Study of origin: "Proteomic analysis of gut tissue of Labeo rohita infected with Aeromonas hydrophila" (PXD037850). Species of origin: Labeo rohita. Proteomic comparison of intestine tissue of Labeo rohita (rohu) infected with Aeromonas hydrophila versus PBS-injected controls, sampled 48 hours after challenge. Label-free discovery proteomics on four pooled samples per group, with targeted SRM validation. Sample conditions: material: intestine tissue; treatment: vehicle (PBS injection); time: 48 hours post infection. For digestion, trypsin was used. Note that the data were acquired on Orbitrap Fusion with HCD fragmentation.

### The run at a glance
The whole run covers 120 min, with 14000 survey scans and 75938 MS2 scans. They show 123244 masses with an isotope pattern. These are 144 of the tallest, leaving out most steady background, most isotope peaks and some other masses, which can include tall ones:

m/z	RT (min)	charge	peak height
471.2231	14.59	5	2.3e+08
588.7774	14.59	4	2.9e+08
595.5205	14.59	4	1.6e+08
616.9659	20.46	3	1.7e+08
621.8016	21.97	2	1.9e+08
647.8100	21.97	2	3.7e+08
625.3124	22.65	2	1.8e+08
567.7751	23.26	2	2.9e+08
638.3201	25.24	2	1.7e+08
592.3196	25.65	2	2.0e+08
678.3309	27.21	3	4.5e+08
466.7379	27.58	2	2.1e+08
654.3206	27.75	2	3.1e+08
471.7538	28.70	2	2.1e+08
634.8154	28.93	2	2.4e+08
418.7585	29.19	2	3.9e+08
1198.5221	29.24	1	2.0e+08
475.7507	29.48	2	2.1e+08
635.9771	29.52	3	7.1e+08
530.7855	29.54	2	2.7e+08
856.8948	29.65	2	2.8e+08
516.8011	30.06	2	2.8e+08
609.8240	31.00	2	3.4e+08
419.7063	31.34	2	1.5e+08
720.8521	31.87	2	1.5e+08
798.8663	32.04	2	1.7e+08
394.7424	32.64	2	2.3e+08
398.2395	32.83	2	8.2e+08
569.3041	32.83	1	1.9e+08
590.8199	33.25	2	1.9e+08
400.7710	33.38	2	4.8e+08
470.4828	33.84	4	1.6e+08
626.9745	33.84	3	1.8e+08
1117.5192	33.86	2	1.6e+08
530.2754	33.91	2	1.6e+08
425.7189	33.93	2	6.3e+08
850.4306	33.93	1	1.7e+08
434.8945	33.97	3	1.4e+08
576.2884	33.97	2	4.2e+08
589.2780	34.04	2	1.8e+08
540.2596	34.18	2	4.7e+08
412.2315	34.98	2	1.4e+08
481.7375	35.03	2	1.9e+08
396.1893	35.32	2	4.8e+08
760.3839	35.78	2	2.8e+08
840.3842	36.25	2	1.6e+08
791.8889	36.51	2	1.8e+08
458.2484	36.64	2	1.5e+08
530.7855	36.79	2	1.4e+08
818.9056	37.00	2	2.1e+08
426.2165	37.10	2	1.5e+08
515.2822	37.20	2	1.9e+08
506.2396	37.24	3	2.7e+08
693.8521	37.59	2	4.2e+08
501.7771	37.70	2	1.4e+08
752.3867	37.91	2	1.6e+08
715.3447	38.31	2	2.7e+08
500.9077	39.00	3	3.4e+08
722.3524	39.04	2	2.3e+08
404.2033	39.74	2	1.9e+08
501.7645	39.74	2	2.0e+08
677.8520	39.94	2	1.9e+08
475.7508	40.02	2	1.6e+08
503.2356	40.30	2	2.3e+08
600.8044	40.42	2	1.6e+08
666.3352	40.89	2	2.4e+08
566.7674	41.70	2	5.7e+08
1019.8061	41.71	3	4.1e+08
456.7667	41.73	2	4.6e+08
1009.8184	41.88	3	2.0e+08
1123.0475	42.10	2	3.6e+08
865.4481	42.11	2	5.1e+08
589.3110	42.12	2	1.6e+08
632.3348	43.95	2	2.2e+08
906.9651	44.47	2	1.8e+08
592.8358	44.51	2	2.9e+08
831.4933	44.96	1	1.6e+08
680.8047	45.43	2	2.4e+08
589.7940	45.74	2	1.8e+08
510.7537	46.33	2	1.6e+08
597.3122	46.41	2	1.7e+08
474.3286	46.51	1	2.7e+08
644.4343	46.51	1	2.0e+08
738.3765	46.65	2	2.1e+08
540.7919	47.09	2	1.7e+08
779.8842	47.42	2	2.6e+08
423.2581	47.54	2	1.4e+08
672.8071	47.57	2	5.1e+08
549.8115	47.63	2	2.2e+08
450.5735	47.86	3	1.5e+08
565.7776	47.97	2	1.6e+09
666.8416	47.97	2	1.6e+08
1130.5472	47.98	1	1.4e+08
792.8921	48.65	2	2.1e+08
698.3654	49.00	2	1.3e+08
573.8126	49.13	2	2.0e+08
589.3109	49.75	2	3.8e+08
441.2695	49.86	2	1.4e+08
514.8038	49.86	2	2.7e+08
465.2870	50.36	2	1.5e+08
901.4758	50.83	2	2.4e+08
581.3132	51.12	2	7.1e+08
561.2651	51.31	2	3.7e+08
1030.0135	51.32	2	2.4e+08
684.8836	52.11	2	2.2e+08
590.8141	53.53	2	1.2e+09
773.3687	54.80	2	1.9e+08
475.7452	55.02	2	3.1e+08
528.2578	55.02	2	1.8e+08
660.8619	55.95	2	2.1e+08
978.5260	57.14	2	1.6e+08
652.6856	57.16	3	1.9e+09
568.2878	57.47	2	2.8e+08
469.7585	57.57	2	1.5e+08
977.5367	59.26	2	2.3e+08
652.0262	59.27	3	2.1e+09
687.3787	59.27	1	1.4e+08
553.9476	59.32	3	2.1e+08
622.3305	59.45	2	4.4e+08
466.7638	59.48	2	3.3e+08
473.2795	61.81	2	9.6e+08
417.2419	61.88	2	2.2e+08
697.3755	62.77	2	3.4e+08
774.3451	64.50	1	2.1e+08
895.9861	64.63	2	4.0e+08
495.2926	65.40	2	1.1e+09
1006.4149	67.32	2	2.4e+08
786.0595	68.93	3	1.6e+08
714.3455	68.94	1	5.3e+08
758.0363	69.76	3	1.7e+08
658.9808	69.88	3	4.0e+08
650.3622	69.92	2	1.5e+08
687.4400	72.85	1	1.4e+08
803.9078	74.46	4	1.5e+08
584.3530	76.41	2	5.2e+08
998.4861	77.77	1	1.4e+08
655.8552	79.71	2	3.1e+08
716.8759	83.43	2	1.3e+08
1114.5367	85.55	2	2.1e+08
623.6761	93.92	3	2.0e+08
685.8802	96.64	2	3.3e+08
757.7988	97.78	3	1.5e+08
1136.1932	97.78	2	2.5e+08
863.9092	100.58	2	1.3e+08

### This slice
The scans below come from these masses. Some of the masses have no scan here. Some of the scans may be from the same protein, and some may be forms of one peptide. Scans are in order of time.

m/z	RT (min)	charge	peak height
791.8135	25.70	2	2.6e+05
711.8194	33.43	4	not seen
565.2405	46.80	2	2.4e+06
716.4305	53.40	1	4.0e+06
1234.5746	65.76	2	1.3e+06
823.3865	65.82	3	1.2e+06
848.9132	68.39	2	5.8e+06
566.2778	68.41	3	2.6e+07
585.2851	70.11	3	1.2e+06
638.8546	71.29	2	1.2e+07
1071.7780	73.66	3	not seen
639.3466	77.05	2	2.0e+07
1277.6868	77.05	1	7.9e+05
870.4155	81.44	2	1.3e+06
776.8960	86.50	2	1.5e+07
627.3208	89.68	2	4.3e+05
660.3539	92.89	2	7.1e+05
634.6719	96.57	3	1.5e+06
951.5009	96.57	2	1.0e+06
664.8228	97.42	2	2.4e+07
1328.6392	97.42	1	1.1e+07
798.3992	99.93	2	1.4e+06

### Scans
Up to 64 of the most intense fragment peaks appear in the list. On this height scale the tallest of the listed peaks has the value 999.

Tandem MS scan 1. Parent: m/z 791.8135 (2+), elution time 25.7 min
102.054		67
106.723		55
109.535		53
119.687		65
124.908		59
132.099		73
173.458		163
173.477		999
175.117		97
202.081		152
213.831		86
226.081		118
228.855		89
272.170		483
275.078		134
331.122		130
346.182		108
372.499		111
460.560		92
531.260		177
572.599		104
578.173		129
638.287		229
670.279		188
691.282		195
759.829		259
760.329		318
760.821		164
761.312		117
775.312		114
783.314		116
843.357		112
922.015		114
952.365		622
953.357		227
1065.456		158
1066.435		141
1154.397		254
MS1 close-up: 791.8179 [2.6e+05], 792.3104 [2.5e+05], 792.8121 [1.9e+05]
Suggested sequence: ENC[+57.0215]NLC[+57.0215]TC[+57.0215]GQNGR
Match probability: 99%
Fragment assignments: y1+ (175.117), y3+ (346.182), y5+ (531.260), y6+ (691.282), y8+ (952.365), y9+ (1065.456), y11++ (670.279), y7-NH3+ (775.312), b2-H2O+ (226.081), a1+ (102.054)

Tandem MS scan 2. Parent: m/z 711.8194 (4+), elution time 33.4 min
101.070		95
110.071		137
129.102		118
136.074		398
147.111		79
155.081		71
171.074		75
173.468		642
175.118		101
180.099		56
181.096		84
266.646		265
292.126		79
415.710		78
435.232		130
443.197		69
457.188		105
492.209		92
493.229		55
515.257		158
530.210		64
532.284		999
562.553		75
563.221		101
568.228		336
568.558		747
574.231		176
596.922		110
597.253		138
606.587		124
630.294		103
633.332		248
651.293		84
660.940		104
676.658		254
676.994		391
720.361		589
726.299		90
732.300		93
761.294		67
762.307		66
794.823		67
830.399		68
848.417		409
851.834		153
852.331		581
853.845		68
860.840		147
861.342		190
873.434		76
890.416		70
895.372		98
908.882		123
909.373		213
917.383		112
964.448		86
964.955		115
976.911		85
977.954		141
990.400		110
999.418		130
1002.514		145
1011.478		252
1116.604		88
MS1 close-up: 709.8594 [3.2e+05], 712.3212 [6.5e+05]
Suggested sequence: QATAHC[+57.0215]PNSHSYHNDIYQSTPPYR
Match probability: 90%
Fragment assignments: y1+ (175.118), y3+ (435.232), y4+ (532.284), y4++ (266.646), y5+ (633.332), y6+ (720.361), y7+ (848.417), y8+ (1011.478), b15++ (860.840), b15+++ (574.231), b16++ (917.383), y4-NH3+ (515.257), y7-H2O++ (415.710), b15-H2O++ (851.834), b15-NH3++ (852.331), b17-NH3++ (990.400), a1+ (101.070), int. YQ (292.126), imm(H) (110.071), imm(Y) (136.074), b15++ M+1 (861.342)

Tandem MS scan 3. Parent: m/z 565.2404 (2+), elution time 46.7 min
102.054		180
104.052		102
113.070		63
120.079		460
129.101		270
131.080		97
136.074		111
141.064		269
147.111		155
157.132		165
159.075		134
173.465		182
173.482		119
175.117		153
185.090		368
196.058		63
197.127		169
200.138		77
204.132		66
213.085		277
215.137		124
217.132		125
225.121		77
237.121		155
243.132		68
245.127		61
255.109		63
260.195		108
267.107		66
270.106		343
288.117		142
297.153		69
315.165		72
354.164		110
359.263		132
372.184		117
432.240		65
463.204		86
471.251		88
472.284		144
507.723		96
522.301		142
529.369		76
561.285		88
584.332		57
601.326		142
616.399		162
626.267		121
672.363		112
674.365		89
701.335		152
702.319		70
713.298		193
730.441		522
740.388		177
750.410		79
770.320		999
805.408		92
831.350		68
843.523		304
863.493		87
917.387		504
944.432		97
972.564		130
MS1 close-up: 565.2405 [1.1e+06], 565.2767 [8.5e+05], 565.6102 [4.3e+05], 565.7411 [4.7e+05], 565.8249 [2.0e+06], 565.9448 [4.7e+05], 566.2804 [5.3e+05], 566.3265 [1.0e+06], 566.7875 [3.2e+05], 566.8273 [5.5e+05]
Suggested sequence: DPFGSYC[+57.0215]QR
Match probability: 99%
Fragment assignments: y1+ (175.117), y3+ (463.204), y4+ (626.267), y5+ (713.298), y6+ (770.320), y7+ (917.387), y8++ (507.723), b2+ (213.085), a2+ (185.090), imm(F) (120.079), imm(Y) (136.074)
Likely interfering peptide: GTEINSAVVIK, charge 2, m/z 565.82; its peaks: y1+ (147.111), b2+ (159.075), y2+ (260.195), b3+ (288.117), y3+ (359.263), y5+ (529.369), y6+ (616.399), y7+ (730.441), y8+ (843.523), y9+ (972.564)

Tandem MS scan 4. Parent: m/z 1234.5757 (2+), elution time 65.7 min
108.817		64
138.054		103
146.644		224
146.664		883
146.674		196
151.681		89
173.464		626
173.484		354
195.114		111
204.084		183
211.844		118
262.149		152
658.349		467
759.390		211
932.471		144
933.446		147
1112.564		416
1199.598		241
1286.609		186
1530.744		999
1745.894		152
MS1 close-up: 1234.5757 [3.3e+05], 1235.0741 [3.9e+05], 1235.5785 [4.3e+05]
Suggested sequence: GVVTEEC[+57.0215]YPFSSPQQTPAEVSR
Match probability: 90%
Fragment assignments: y2+ (262.149), y6+ (658.349), y7+ (759.390), y10+ (1112.564), y11+ (1199.598), y12+ (1286.609), y14+ (1530.744)

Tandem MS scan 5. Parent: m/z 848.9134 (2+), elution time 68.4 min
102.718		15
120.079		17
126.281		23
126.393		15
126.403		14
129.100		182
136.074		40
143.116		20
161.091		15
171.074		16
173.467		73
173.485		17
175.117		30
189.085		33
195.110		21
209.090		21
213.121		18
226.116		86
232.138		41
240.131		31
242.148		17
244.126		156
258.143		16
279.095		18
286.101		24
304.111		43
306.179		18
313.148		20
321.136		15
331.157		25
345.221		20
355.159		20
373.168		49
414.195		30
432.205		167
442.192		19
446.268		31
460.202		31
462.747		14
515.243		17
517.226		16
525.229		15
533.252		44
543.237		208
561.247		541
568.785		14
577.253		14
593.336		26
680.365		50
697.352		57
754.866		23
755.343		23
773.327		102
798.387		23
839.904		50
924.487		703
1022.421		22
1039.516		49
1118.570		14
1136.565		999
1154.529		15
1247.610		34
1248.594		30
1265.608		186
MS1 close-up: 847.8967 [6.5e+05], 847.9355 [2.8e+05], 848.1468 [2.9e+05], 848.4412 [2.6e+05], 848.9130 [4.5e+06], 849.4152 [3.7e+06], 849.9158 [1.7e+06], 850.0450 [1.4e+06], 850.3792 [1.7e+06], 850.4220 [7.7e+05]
Suggested sequence: TSDKEPDPFSFTIGR
Match probability: 99%
Fragment assignments: y1+ (175.117), y2+ (232.138), y3+ (345.221), y4+ (446.268), y5+ (593.336), y6+ (680.365), y8+ (924.487), y8++ (462.747), y9+ (1039.516), y10+ (1136.565), y10++ (568.785), y11+ (1265.608), y12++ (697.352), y13++ (754.866), y14++ (798.387), b2+ (189.085), b3+ (304.111), b4+ (432.205), b5+ (561.247), b7+ (773.327), b2-H2O+ (171.074), b3-H2O+ (286.101), b4-H2O+ (414.195), b5-H2O+ (543.237), a2+ (161.091), a5+ (533.252), p-H2O++ (839.904), int. KE-H2O (240.131), int. DK (244.126), int. KE (258.143), int. SDK-H2O (313.148), int. SDK (331.157), int. DKE-H2O (355.159), int. DKE (373.168), int. SDKE (460.202), imm(F) (120.079)

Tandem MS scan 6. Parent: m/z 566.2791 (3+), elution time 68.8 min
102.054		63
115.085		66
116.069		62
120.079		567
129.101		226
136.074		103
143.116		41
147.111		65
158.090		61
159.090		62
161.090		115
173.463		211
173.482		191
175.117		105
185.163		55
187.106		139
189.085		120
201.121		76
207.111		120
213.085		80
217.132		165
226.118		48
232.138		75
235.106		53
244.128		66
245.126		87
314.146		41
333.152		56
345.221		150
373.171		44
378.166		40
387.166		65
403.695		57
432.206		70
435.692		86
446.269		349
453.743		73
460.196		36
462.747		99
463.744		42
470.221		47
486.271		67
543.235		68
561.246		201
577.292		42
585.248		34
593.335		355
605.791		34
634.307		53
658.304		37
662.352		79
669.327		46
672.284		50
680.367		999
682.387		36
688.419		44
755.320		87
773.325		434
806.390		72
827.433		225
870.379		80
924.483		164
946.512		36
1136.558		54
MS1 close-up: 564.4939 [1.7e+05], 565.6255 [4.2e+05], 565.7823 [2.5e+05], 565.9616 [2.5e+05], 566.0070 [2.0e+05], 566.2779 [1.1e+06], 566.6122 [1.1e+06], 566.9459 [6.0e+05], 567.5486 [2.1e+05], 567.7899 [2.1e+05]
The same neutral mass as scan 5, in a different charge state and at about the same time. The peaks in common include scan 5's y2+, y3+, y4+, y5+, y6+, y8+, y8++ and y10+.
Suggested sequence: TSDKEPDPFSFTIGR
Match probability: 99%
Fragment assignments: y1+ (175.117), y2+ (232.138), y3+ (345.221), y4+ (446.269), y5+ (593.335), y6+ (680.367), y7+ (827.433), y8+ (924.483), y8++ (462.747), y10+ (1136.558), b2+ (189.085), b4+ (432.206), b5+ (561.246), b6+ (658.304), b7+ (773.325), b7++ (387.166), b8+ (870.379), b8++ (435.692), y1-NH3+ (158.090), y6-H2O+ (662.352), y8-H2O++ (453.743), b5-H2O+ (543.235), b7-H2O+ (755.320), a2+ (161.090), int. FS-CO (207.111), int. PD (213.085), int. PF-CO (217.132), int. FS (235.106), int. DK (244.128), int. PF (245.126), int. DKE (373.171), int. SDKE (460.196), int. DKEP (470.221), imm(E) (102.054), imm(F) (120.079)

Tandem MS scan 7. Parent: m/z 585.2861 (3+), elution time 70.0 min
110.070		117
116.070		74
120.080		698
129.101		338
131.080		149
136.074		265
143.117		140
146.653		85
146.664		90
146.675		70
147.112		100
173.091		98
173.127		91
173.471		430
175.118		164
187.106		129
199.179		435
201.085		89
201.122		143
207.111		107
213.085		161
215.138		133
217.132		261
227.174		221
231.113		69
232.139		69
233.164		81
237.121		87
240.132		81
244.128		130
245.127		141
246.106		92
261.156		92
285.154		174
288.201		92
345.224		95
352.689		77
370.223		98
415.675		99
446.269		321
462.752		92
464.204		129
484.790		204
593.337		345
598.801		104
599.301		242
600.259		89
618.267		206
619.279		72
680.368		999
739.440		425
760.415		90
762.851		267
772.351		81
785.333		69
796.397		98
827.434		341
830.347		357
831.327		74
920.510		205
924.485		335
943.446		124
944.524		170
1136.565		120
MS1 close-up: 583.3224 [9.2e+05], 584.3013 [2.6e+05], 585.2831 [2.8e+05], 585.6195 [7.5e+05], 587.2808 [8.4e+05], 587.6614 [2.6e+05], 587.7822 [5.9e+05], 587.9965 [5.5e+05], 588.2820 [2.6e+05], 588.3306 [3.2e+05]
Against scan 6, this peptide measures about 57.02 Da heavier. The peaks in common include scan 6's y3+, y4+, y5+, y6+, y7+, y8+, y8++ and y10+. Shifted by that mass, divided by the ion's charge: that scan's b2+ to 246.106, b5+ to 618.267, b7+ to 830.347, b7++ to 415.675, b8++ to 464.204.
Suggested sequence: [+57.0215]-TSDKEPDPFSFTIGR
Match probability: 65%
Fragment assignments: y1+ (175.118), y2+ (232.139), y3+ (345.224), y4+ (446.269), y5+ (593.337), y6+ (680.368), y7+ (827.434), y8+ (924.485), y8++ (462.752), y10+ (1136.565), b2+ (246.106), b5+ (618.267), b7+ (830.347), b7++ (415.675), b8++ (464.204), b5-H2O+ (600.259), a1+ (131.080), int. PD (213.085), int. TI (215.138), int. PF-CO (217.132), int. DK (244.128), int. PF (245.127), imm(F) (120.080)

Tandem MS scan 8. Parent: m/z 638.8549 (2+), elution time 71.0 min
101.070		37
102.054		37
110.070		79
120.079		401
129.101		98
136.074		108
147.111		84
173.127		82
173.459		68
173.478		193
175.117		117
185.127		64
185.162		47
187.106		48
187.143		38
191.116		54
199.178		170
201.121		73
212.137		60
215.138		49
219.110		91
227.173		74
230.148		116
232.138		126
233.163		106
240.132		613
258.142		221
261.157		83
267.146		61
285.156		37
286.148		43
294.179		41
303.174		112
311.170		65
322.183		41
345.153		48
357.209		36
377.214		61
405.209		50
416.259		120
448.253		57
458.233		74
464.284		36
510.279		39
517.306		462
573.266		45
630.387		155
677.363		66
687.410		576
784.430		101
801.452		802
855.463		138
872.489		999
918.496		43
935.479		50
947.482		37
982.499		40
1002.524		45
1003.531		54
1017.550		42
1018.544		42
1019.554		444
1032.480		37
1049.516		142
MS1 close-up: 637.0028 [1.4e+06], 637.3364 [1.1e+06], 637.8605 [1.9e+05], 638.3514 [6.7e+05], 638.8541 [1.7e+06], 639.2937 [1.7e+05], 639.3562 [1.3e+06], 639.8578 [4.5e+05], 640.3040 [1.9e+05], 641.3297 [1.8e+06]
Suggested sequence: GSLFANGITLAGR
Match probability: 99%
Fragment assignments: y1+ (175.117), y2+ (232.138), y3+ (303.174), y4+ (416.259), y5+ (517.306), y6+ (630.387), y7+ (687.410), y8+ (801.452), y9+ (872.489), y10+ (1019.554), y10++ (510.279), b3+ (258.142), b4+ (405.209), y3-NH3+ (286.148), y8-NH3+ (784.430), y9-NH3+ (855.463), y10-NH3+ (1002.524), b3-H2O+ (240.132), b5-H2O+ (458.233), b6-NH3+ (573.266), a3+ (230.148), a4+ (377.214), int. SL-CO (173.127), int. LA (185.127), int. IT-CO (187.143), int. FA-CO (191.116), int. SL (201.121), int. IT (215.138), int. FA (219.110), int. LF-CO (233.163), int. LF (261.157), int. NGI (285.156), imm(F) (120.079), y10-NH3+ M+1 (1003.531)

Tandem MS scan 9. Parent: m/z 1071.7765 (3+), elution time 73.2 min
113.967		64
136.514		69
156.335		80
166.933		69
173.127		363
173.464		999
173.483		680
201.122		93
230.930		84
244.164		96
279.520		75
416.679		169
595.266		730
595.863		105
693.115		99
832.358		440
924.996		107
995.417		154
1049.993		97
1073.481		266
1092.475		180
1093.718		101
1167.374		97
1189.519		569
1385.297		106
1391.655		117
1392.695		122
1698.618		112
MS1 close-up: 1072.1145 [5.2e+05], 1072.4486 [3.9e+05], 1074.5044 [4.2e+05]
Suggested sequence: TVSDC[+57.0215]C[+57.0215]PDFWSHC[+57.0215]LGTTPPYPPSSC[+57.0215]ER
Match probability: 60%
Fragment assignments: y7+ (832.358), y7++ (416.679), y8+ (995.417), y9+ (1092.475), y10+ (1189.519), y10++ (595.266), b2+ (201.122), a2+ (173.127)

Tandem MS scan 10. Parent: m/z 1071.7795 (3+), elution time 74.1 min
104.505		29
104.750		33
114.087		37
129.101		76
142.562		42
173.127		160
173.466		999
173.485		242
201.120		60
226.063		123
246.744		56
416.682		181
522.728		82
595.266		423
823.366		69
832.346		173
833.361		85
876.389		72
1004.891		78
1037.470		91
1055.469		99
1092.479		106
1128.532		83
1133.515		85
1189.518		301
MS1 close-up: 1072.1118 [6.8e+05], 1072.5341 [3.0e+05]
Suggested sequence: TVSDC[+57.0215]C[+57.0215]PDFWSHC[+57.0215]LGTTPPYPPSSC[+57.0215]ER
Match probability: 60%
Fragment assignments: y7+ (832.346), y7++ (416.682), y9+ (1092.479), y10+ (1189.518), y10++ (595.266), b2+ (201.120), a2+ (173.127)

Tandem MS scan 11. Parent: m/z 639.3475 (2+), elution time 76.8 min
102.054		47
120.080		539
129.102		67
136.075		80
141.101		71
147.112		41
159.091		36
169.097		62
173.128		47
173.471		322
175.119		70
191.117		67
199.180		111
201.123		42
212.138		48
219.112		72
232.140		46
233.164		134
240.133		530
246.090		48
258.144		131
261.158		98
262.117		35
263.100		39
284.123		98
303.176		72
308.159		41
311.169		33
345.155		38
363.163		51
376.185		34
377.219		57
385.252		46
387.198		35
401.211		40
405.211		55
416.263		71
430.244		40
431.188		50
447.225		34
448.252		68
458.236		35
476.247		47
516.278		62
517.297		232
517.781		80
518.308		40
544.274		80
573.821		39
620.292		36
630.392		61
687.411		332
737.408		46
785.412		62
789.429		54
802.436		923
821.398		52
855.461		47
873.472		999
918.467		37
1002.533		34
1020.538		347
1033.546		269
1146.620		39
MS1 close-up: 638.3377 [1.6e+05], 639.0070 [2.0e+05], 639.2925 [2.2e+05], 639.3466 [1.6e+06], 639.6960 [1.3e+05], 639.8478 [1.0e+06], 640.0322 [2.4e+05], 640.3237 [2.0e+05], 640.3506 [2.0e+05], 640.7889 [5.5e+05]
Compared with scan 8, this peptide measures about 0.99 Da heavier. Shared peaks include scan 8's b3+, b4+, y1+, y2+, y3+, y4+, y6+ and y7+. Shifted by that mass: scan 8's y8+ to 802.436, y9+ to 873.472, y10+ to 1020.538.
Suggested sequence: GSLFAN[+0.9840]GITLAGR
Match probability: 99%
Fragment assignments: y1+ (175.119), y2+ (232.140), y3+ (303.176), y4+ (416.263), y6+ (630.392), y7+ (687.411), y8+ (802.436), y9+ (873.472), y10+ (1020.538), b3+ (258.144), b4+ (405.211), b5+ (476.247), y8-NH3+ (785.412), y9-H2O+ (855.461), y10-H2O+ (1002.533), b3-H2O+ (240.133), b4-H2O+ (387.198), b5-H2O+ (458.236), a4+ (377.219), a5+ (448.252), int. SL-CO (173.128), int. FA-CO (191.117), int. SL (201.123), int. FA (219.112), int. LF-CO (233.164), int. LF (261.158), int. LFAN[+0.9840] (447.225), imm(F) (120.080)

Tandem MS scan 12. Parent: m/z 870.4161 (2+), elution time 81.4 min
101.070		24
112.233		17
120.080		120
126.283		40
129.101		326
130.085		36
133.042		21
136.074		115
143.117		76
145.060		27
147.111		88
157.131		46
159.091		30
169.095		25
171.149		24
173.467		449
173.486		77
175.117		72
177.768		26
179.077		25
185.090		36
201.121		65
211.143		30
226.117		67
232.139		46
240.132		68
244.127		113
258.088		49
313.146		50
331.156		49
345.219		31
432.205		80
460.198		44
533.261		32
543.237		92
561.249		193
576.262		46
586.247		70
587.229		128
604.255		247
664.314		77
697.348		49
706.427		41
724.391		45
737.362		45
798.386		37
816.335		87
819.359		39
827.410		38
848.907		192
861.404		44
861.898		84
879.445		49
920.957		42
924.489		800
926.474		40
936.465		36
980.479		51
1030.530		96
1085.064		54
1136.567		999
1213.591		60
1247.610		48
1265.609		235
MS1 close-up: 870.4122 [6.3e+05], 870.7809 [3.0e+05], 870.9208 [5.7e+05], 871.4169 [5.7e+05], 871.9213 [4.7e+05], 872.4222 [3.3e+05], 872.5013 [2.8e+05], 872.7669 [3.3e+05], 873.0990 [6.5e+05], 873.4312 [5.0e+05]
Compared with scan 6, this peptide measures about 43.00 Da heavier. The peaks in common include that scan's y1+, y2+, y3+, y8+ and y10+. Moved by the same mass: that scan's b5+ to 604.255, b7+ to 816.335.
Suggested sequence: [+43.0058]-TSDKEPDPFSFTIGR
Match probability: 90%
Fragment assignments: y1+ (175.117), y2+ (232.139), y3+ (345.219), y8+ (924.489), y10+ (1136.567), y11+ (1265.609), y12++ (697.348), y14++ (798.386), b1+ (145.060), b5+ (604.255), b7+ (816.335), y11-H2O+ (1247.610), b5-H2O+ (586.247), b5-NH3+ (587.229), a5+ (576.262), p-H2O++ (861.404), p-NH3++ (861.898), int. DK (244.127), int. SDKE (460.198), imm(F) (120.080)

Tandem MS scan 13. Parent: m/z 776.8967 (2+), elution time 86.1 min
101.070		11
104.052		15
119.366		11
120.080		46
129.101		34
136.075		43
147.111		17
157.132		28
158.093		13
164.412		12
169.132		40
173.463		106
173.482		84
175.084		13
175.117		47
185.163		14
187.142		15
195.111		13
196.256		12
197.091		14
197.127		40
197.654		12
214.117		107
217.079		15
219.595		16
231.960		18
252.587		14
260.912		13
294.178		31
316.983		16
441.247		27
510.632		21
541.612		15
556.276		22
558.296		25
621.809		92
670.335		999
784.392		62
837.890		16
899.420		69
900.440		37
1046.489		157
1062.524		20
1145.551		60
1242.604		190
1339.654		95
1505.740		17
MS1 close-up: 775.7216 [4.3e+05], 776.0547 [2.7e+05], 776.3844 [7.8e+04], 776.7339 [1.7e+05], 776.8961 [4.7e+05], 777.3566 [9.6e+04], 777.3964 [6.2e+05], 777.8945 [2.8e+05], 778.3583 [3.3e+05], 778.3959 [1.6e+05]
Suggested sequence: VNPPVFDMTTYLR
Match probability: 99%
Fragment assignments: y1+ (175.117), y6+ (784.392), y7+ (899.420), y8+ (1046.489), y9+ (1145.551), y10+ (1242.604), y10++ (621.809), y11+ (1339.654), y11++ (670.335), b2+ (214.117), y1-NH3+ (158.093), b2-NH3+ (197.091), int. PV-CO (169.132), int. PP (195.111), int. PV (197.127), int. PPV (294.178), int. PPVF (441.247), imm(M) (104.052), imm(F) (120.080), imm(Y) (136.075)

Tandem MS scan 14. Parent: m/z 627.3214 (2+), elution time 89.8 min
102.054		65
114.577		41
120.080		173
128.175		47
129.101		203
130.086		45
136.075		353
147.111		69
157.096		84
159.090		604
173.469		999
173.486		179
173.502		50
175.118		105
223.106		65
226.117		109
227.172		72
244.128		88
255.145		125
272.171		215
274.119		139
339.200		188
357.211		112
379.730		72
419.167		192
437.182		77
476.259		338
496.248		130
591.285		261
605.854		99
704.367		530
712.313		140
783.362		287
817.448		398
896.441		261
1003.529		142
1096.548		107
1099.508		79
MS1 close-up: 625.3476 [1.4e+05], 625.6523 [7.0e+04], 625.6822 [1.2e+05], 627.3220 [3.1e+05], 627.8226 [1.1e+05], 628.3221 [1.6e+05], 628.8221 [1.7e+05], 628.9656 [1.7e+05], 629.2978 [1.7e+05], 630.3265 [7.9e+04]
Suggested sequence: YSWLLDGFPR
Match probability: 99%
Fragment assignments: y1+ (175.118), y2+ (272.171), y4+ (476.259), y5+ (591.285), y6+ (704.367), y7+ (817.448), y8+ (1003.529), b3+ (437.182), y2-NH3+ (255.145), b3-H2O+ (419.167), a2+ (223.106), int. LL (227.172), int. SW (274.119), imm(F) (120.080), imm(Y) (136.075), imm(W) (159.090)

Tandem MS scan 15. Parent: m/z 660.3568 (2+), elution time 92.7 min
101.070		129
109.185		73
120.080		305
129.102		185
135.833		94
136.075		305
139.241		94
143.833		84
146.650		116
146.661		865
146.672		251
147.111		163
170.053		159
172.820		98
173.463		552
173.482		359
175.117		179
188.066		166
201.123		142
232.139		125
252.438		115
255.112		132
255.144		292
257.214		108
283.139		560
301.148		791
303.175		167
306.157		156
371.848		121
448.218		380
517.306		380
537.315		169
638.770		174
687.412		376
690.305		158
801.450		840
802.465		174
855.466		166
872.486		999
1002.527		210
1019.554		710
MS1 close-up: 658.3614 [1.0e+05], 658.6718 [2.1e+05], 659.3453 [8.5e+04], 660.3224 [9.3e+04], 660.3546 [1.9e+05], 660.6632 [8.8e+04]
Against scan 8, this peptide measures about 43.00 Da heavier. The peaks in common include scan 8's y1+, y2+, y3+, y5+, y7+, y8+, y9+ and y10+. Moved by the same mass: scan 8's b3+ to 301.148, b4+ to 448.218.
Suggested sequence: [+43.0058]-GSLFANGITLAGR
Match probability: 90%
Fragment assignments: y1+ (175.117), y2+ (232.139), y3+ (303.175), y5+ (517.306), y7+ (687.412), y8+ (801.450), y9+ (872.486), y10+ (1019.554), b2+ (188.066), b3+ (301.148), b4+ (448.218), b7+ (690.305), y9-NH3+ (855.466), y10-NH3+ (1002.527), b2-H2O+ (170.053), b3-H2O+ (283.139), int. SL (201.123), imm(F) (120.080)

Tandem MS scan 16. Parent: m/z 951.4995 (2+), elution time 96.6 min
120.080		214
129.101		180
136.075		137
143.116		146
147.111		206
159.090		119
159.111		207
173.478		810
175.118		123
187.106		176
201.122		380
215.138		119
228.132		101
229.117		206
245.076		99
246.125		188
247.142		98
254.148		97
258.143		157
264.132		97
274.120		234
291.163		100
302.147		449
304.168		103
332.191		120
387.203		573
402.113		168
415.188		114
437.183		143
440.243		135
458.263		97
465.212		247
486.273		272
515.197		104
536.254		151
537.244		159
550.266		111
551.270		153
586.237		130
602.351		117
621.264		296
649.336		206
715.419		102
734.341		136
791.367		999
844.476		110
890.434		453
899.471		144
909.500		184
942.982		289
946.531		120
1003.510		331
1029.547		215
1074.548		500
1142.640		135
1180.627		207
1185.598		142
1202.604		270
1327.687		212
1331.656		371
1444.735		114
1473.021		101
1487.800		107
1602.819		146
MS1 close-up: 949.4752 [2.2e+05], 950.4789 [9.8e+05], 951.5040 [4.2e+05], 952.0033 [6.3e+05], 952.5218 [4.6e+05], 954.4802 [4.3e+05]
Suggested sequence: KESLLQEADTQINKER
Match probability: 85%
Fragment assignments: y1+ (175.118), y8+ (1003.510), y9+ (1074.548), y11+ (1331.656), y12+ (1444.735), b2+ (258.143), b4+ (458.263), b8+ (899.471), y10-H2O+ (1185.598), b4-H2O+ (440.243), p-NH3++ (942.982)

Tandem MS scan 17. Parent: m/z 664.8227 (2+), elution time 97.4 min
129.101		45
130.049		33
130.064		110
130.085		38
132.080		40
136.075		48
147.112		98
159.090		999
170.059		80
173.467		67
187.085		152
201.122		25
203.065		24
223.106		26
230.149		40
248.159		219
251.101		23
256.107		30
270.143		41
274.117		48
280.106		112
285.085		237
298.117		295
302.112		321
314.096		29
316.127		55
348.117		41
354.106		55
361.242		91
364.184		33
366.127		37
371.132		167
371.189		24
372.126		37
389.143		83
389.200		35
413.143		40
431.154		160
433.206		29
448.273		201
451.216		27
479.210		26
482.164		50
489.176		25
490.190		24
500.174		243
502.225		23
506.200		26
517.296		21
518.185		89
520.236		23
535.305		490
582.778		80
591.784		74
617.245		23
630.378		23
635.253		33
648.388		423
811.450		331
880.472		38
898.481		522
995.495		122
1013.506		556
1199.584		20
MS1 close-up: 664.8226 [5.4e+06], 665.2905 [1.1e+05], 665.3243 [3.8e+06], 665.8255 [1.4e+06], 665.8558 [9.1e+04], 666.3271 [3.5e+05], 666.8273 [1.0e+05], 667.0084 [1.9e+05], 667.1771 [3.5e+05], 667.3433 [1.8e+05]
Suggested sequence: [+42.0106]-SWDSYISSLTK
Match probability: 99%
Fragment assignments: y1+ (147.112), y2+ (248.159), y3+ (361.242), y4+ (448.273), y5+ (535.305), y6+ (648.388), y7+ (811.450), y8+ (898.481), y9+ (1013.506), y10+ (1199.584), b1+ (130.049), b2+ (316.127), b3+ (431.154), b4+ (518.185), y1-H2O+ (129.101), y1-NH3+ (130.085), y2-H2O+ (230.149), y5-H2O+ (517.296), y6-H2O+ (630.378), y8-H2O+ (880.472), y9-H2O+ (995.495), y10-NH3++ (591.784), b2-H2O+ (298.117), b3-H2O+ (413.143), b4-H2O+ (500.174), a4+ (490.190), int. IS (201.122), int. DS (203.065), int. SY-CO (223.106), int. SY (251.101), int. WD-CO (274.117), int. WD (302.112), int. DSY-H2O (348.117), int. SYI (364.184), int. DSY (366.127), int. WDS-H2O (371.132), int. WDS (389.143), int. SSLT (389.200), int. SYIS (451.216), int. DSYI (479.210), imm(Y) (136.075), imm(W) (159.090)

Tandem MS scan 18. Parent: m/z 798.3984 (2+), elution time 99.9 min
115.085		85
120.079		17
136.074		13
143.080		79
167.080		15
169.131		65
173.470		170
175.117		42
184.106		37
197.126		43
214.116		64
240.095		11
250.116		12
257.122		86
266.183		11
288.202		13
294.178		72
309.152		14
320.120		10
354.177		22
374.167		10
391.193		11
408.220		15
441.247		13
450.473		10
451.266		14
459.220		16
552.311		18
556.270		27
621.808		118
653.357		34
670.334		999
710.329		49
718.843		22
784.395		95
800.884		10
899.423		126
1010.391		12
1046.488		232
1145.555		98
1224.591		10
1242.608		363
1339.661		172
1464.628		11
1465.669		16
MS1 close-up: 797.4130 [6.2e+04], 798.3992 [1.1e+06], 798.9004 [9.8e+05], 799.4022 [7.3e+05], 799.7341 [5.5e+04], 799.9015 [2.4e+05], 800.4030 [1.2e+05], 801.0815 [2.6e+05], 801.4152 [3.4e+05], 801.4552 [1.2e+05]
Against scan 13, this peptide measures about 43.00 Da heavier. Recurring here: scan 13's y6+, y7+, y8+, y9+, y10+, y10++, y11+ and y11++. Moved by the same mass: that scan's b2+ to 257.122.
Suggested sequence: [+43.0058]-VNPPVFDMTTYLR
Match probability: 85%
Fragment assignments: y1+ (175.117), y2+ (288.202), y3+ (451.266), y4+ (552.311), y5+ (653.357), y6+ (784.395), y7+ (899.423), y8+ (1046.488), y9+ (1145.555), y10+ (1242.608), y10++ (621.808), y11+ (1339.661), y11++ (670.334), b1+ (143.080), b2+ (257.122), b3+ (354.177), y10-H2O+ (1224.591), y12-NH3++ (718.843), b2-NH3+ (240.095), a1+ (115.085), int. PV-CO (169.131), int. PV (197.126), int. PPV (294.178), int. NPP (309.152), int. NPPV (408.220), int. PPVF (441.247), int. PVFD (459.220), int. PPVFD (556.270), imm(F) (120.079), imm(Y) (136.074)

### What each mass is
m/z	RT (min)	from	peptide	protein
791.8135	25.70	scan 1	ENC[+57.0215]NLC[+57.0215]TC[+57.0215]GQNGR	Tubulointerstitial nephritis antigen-like protein (A0A498MW04)
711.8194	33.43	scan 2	QATAHC[+57.0215]PNSHSYHNDIYQSTPPYR	Tubulointerstitial nephritis antigen-like protein (A0A498MW04)
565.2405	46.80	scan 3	DPFGSYC[+57.0215]QR	Tubulointerstitial nephritis antigen-like protein (A0A498MW04)
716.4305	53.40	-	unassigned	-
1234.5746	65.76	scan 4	GVVTEEC[+57.0215]YPFSSPQQTPAEVSR	Tubulointerstitial nephritis antigen-like protein (A0A498MW04)
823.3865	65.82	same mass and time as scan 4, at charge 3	GVVTEEC[+57.0215]YPFSSPQQTPAEVSR	Tubulointerstitial nephritis antigen-like protein (A0A498MW04)
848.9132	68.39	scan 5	TSDKEPDPFSFTIGR	Profilin (A0ABQ8L0B9)
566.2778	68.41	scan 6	TSDKEPDPFSFTIGR	Profilin (A0ABQ8L0B9)
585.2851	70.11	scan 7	[+57.0215]-TSDKEPDPFSFTIGR (uncertain)	Profilin (A0ABQ8L0B9), if the peptide is right
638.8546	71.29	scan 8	GSLFANGITLAGR	Profilin (A0ABQ8L0B9)
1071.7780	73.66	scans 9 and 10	TVSDC[+57.0215]C[+57.0215]PDFWSHC[+57.0215]LGTTPPYPPSSC[+57.0215]ER (uncertain)	Tubulointerstitial nephritis antigen-like protein (A0A498MW04), if the peptide is right
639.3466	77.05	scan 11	GSLFAN[+0.9840]GITLAGR	Profilin (A0ABQ8L0B9)
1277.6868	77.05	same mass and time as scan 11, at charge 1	GSLFAN[+0.9840]GITLAGR	Profilin (A0ABQ8L0B9)
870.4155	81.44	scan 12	[+43.0058]-TSDKEPDPFSFTIGR	Profilin (A0ABQ8L0B9)
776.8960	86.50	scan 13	VNPPVFDMTTYLR	Profilin (A0ABQ8L0B9)
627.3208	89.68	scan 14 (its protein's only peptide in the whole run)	YSWLLDGFPR	Adenylate kinase 3 (A0A498NVU3) (rests on one peptide)
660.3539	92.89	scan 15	[+43.0058]-GSLFANGITLAGR	Profilin (A0ABQ8L0B9)
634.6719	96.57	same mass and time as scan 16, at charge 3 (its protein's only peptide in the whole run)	KESLLQEADTQINKER	Rho GTPase-activating protein 42 (A0A498N608) (rests on one peptide)
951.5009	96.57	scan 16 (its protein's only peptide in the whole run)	KESLLQEADTQINKER	Rho GTPase-activating protein 42 (A0A498N608) (rests on one peptide)
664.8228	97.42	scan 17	[+42.0106]-SWDSYISSLTK	Profilin (A0ABQ8L0B9)
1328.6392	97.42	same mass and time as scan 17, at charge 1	[+42.0106]-SWDSYISSLTK	Profilin (A0ABQ8L0B9)
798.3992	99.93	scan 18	[+43.0058]-VNPPVFDMTTYLR	Profilin (A0ABQ8L0B9)

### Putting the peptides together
- Scans 1, 2, 3 and 4: 4 peptides of Tubulointerstitial nephritis antigen-like protein (ROHU_020718, A0A498MW04). These scans cover residues 44-52, 121-133, 287-308 and 322-345 of its 472 residues. Scans 9 and 10 may belong here too.
- Scans 5, 6, 8, 11, 12, 13, 15, 17 and 18: 4 peptides of Profilin (H4Q32_026774, A0ABQ8L0B9). These scans cover residues 2-12, 125-137, 160-174 and 193-205 of its 280 residues. Scan 7 may belong here too.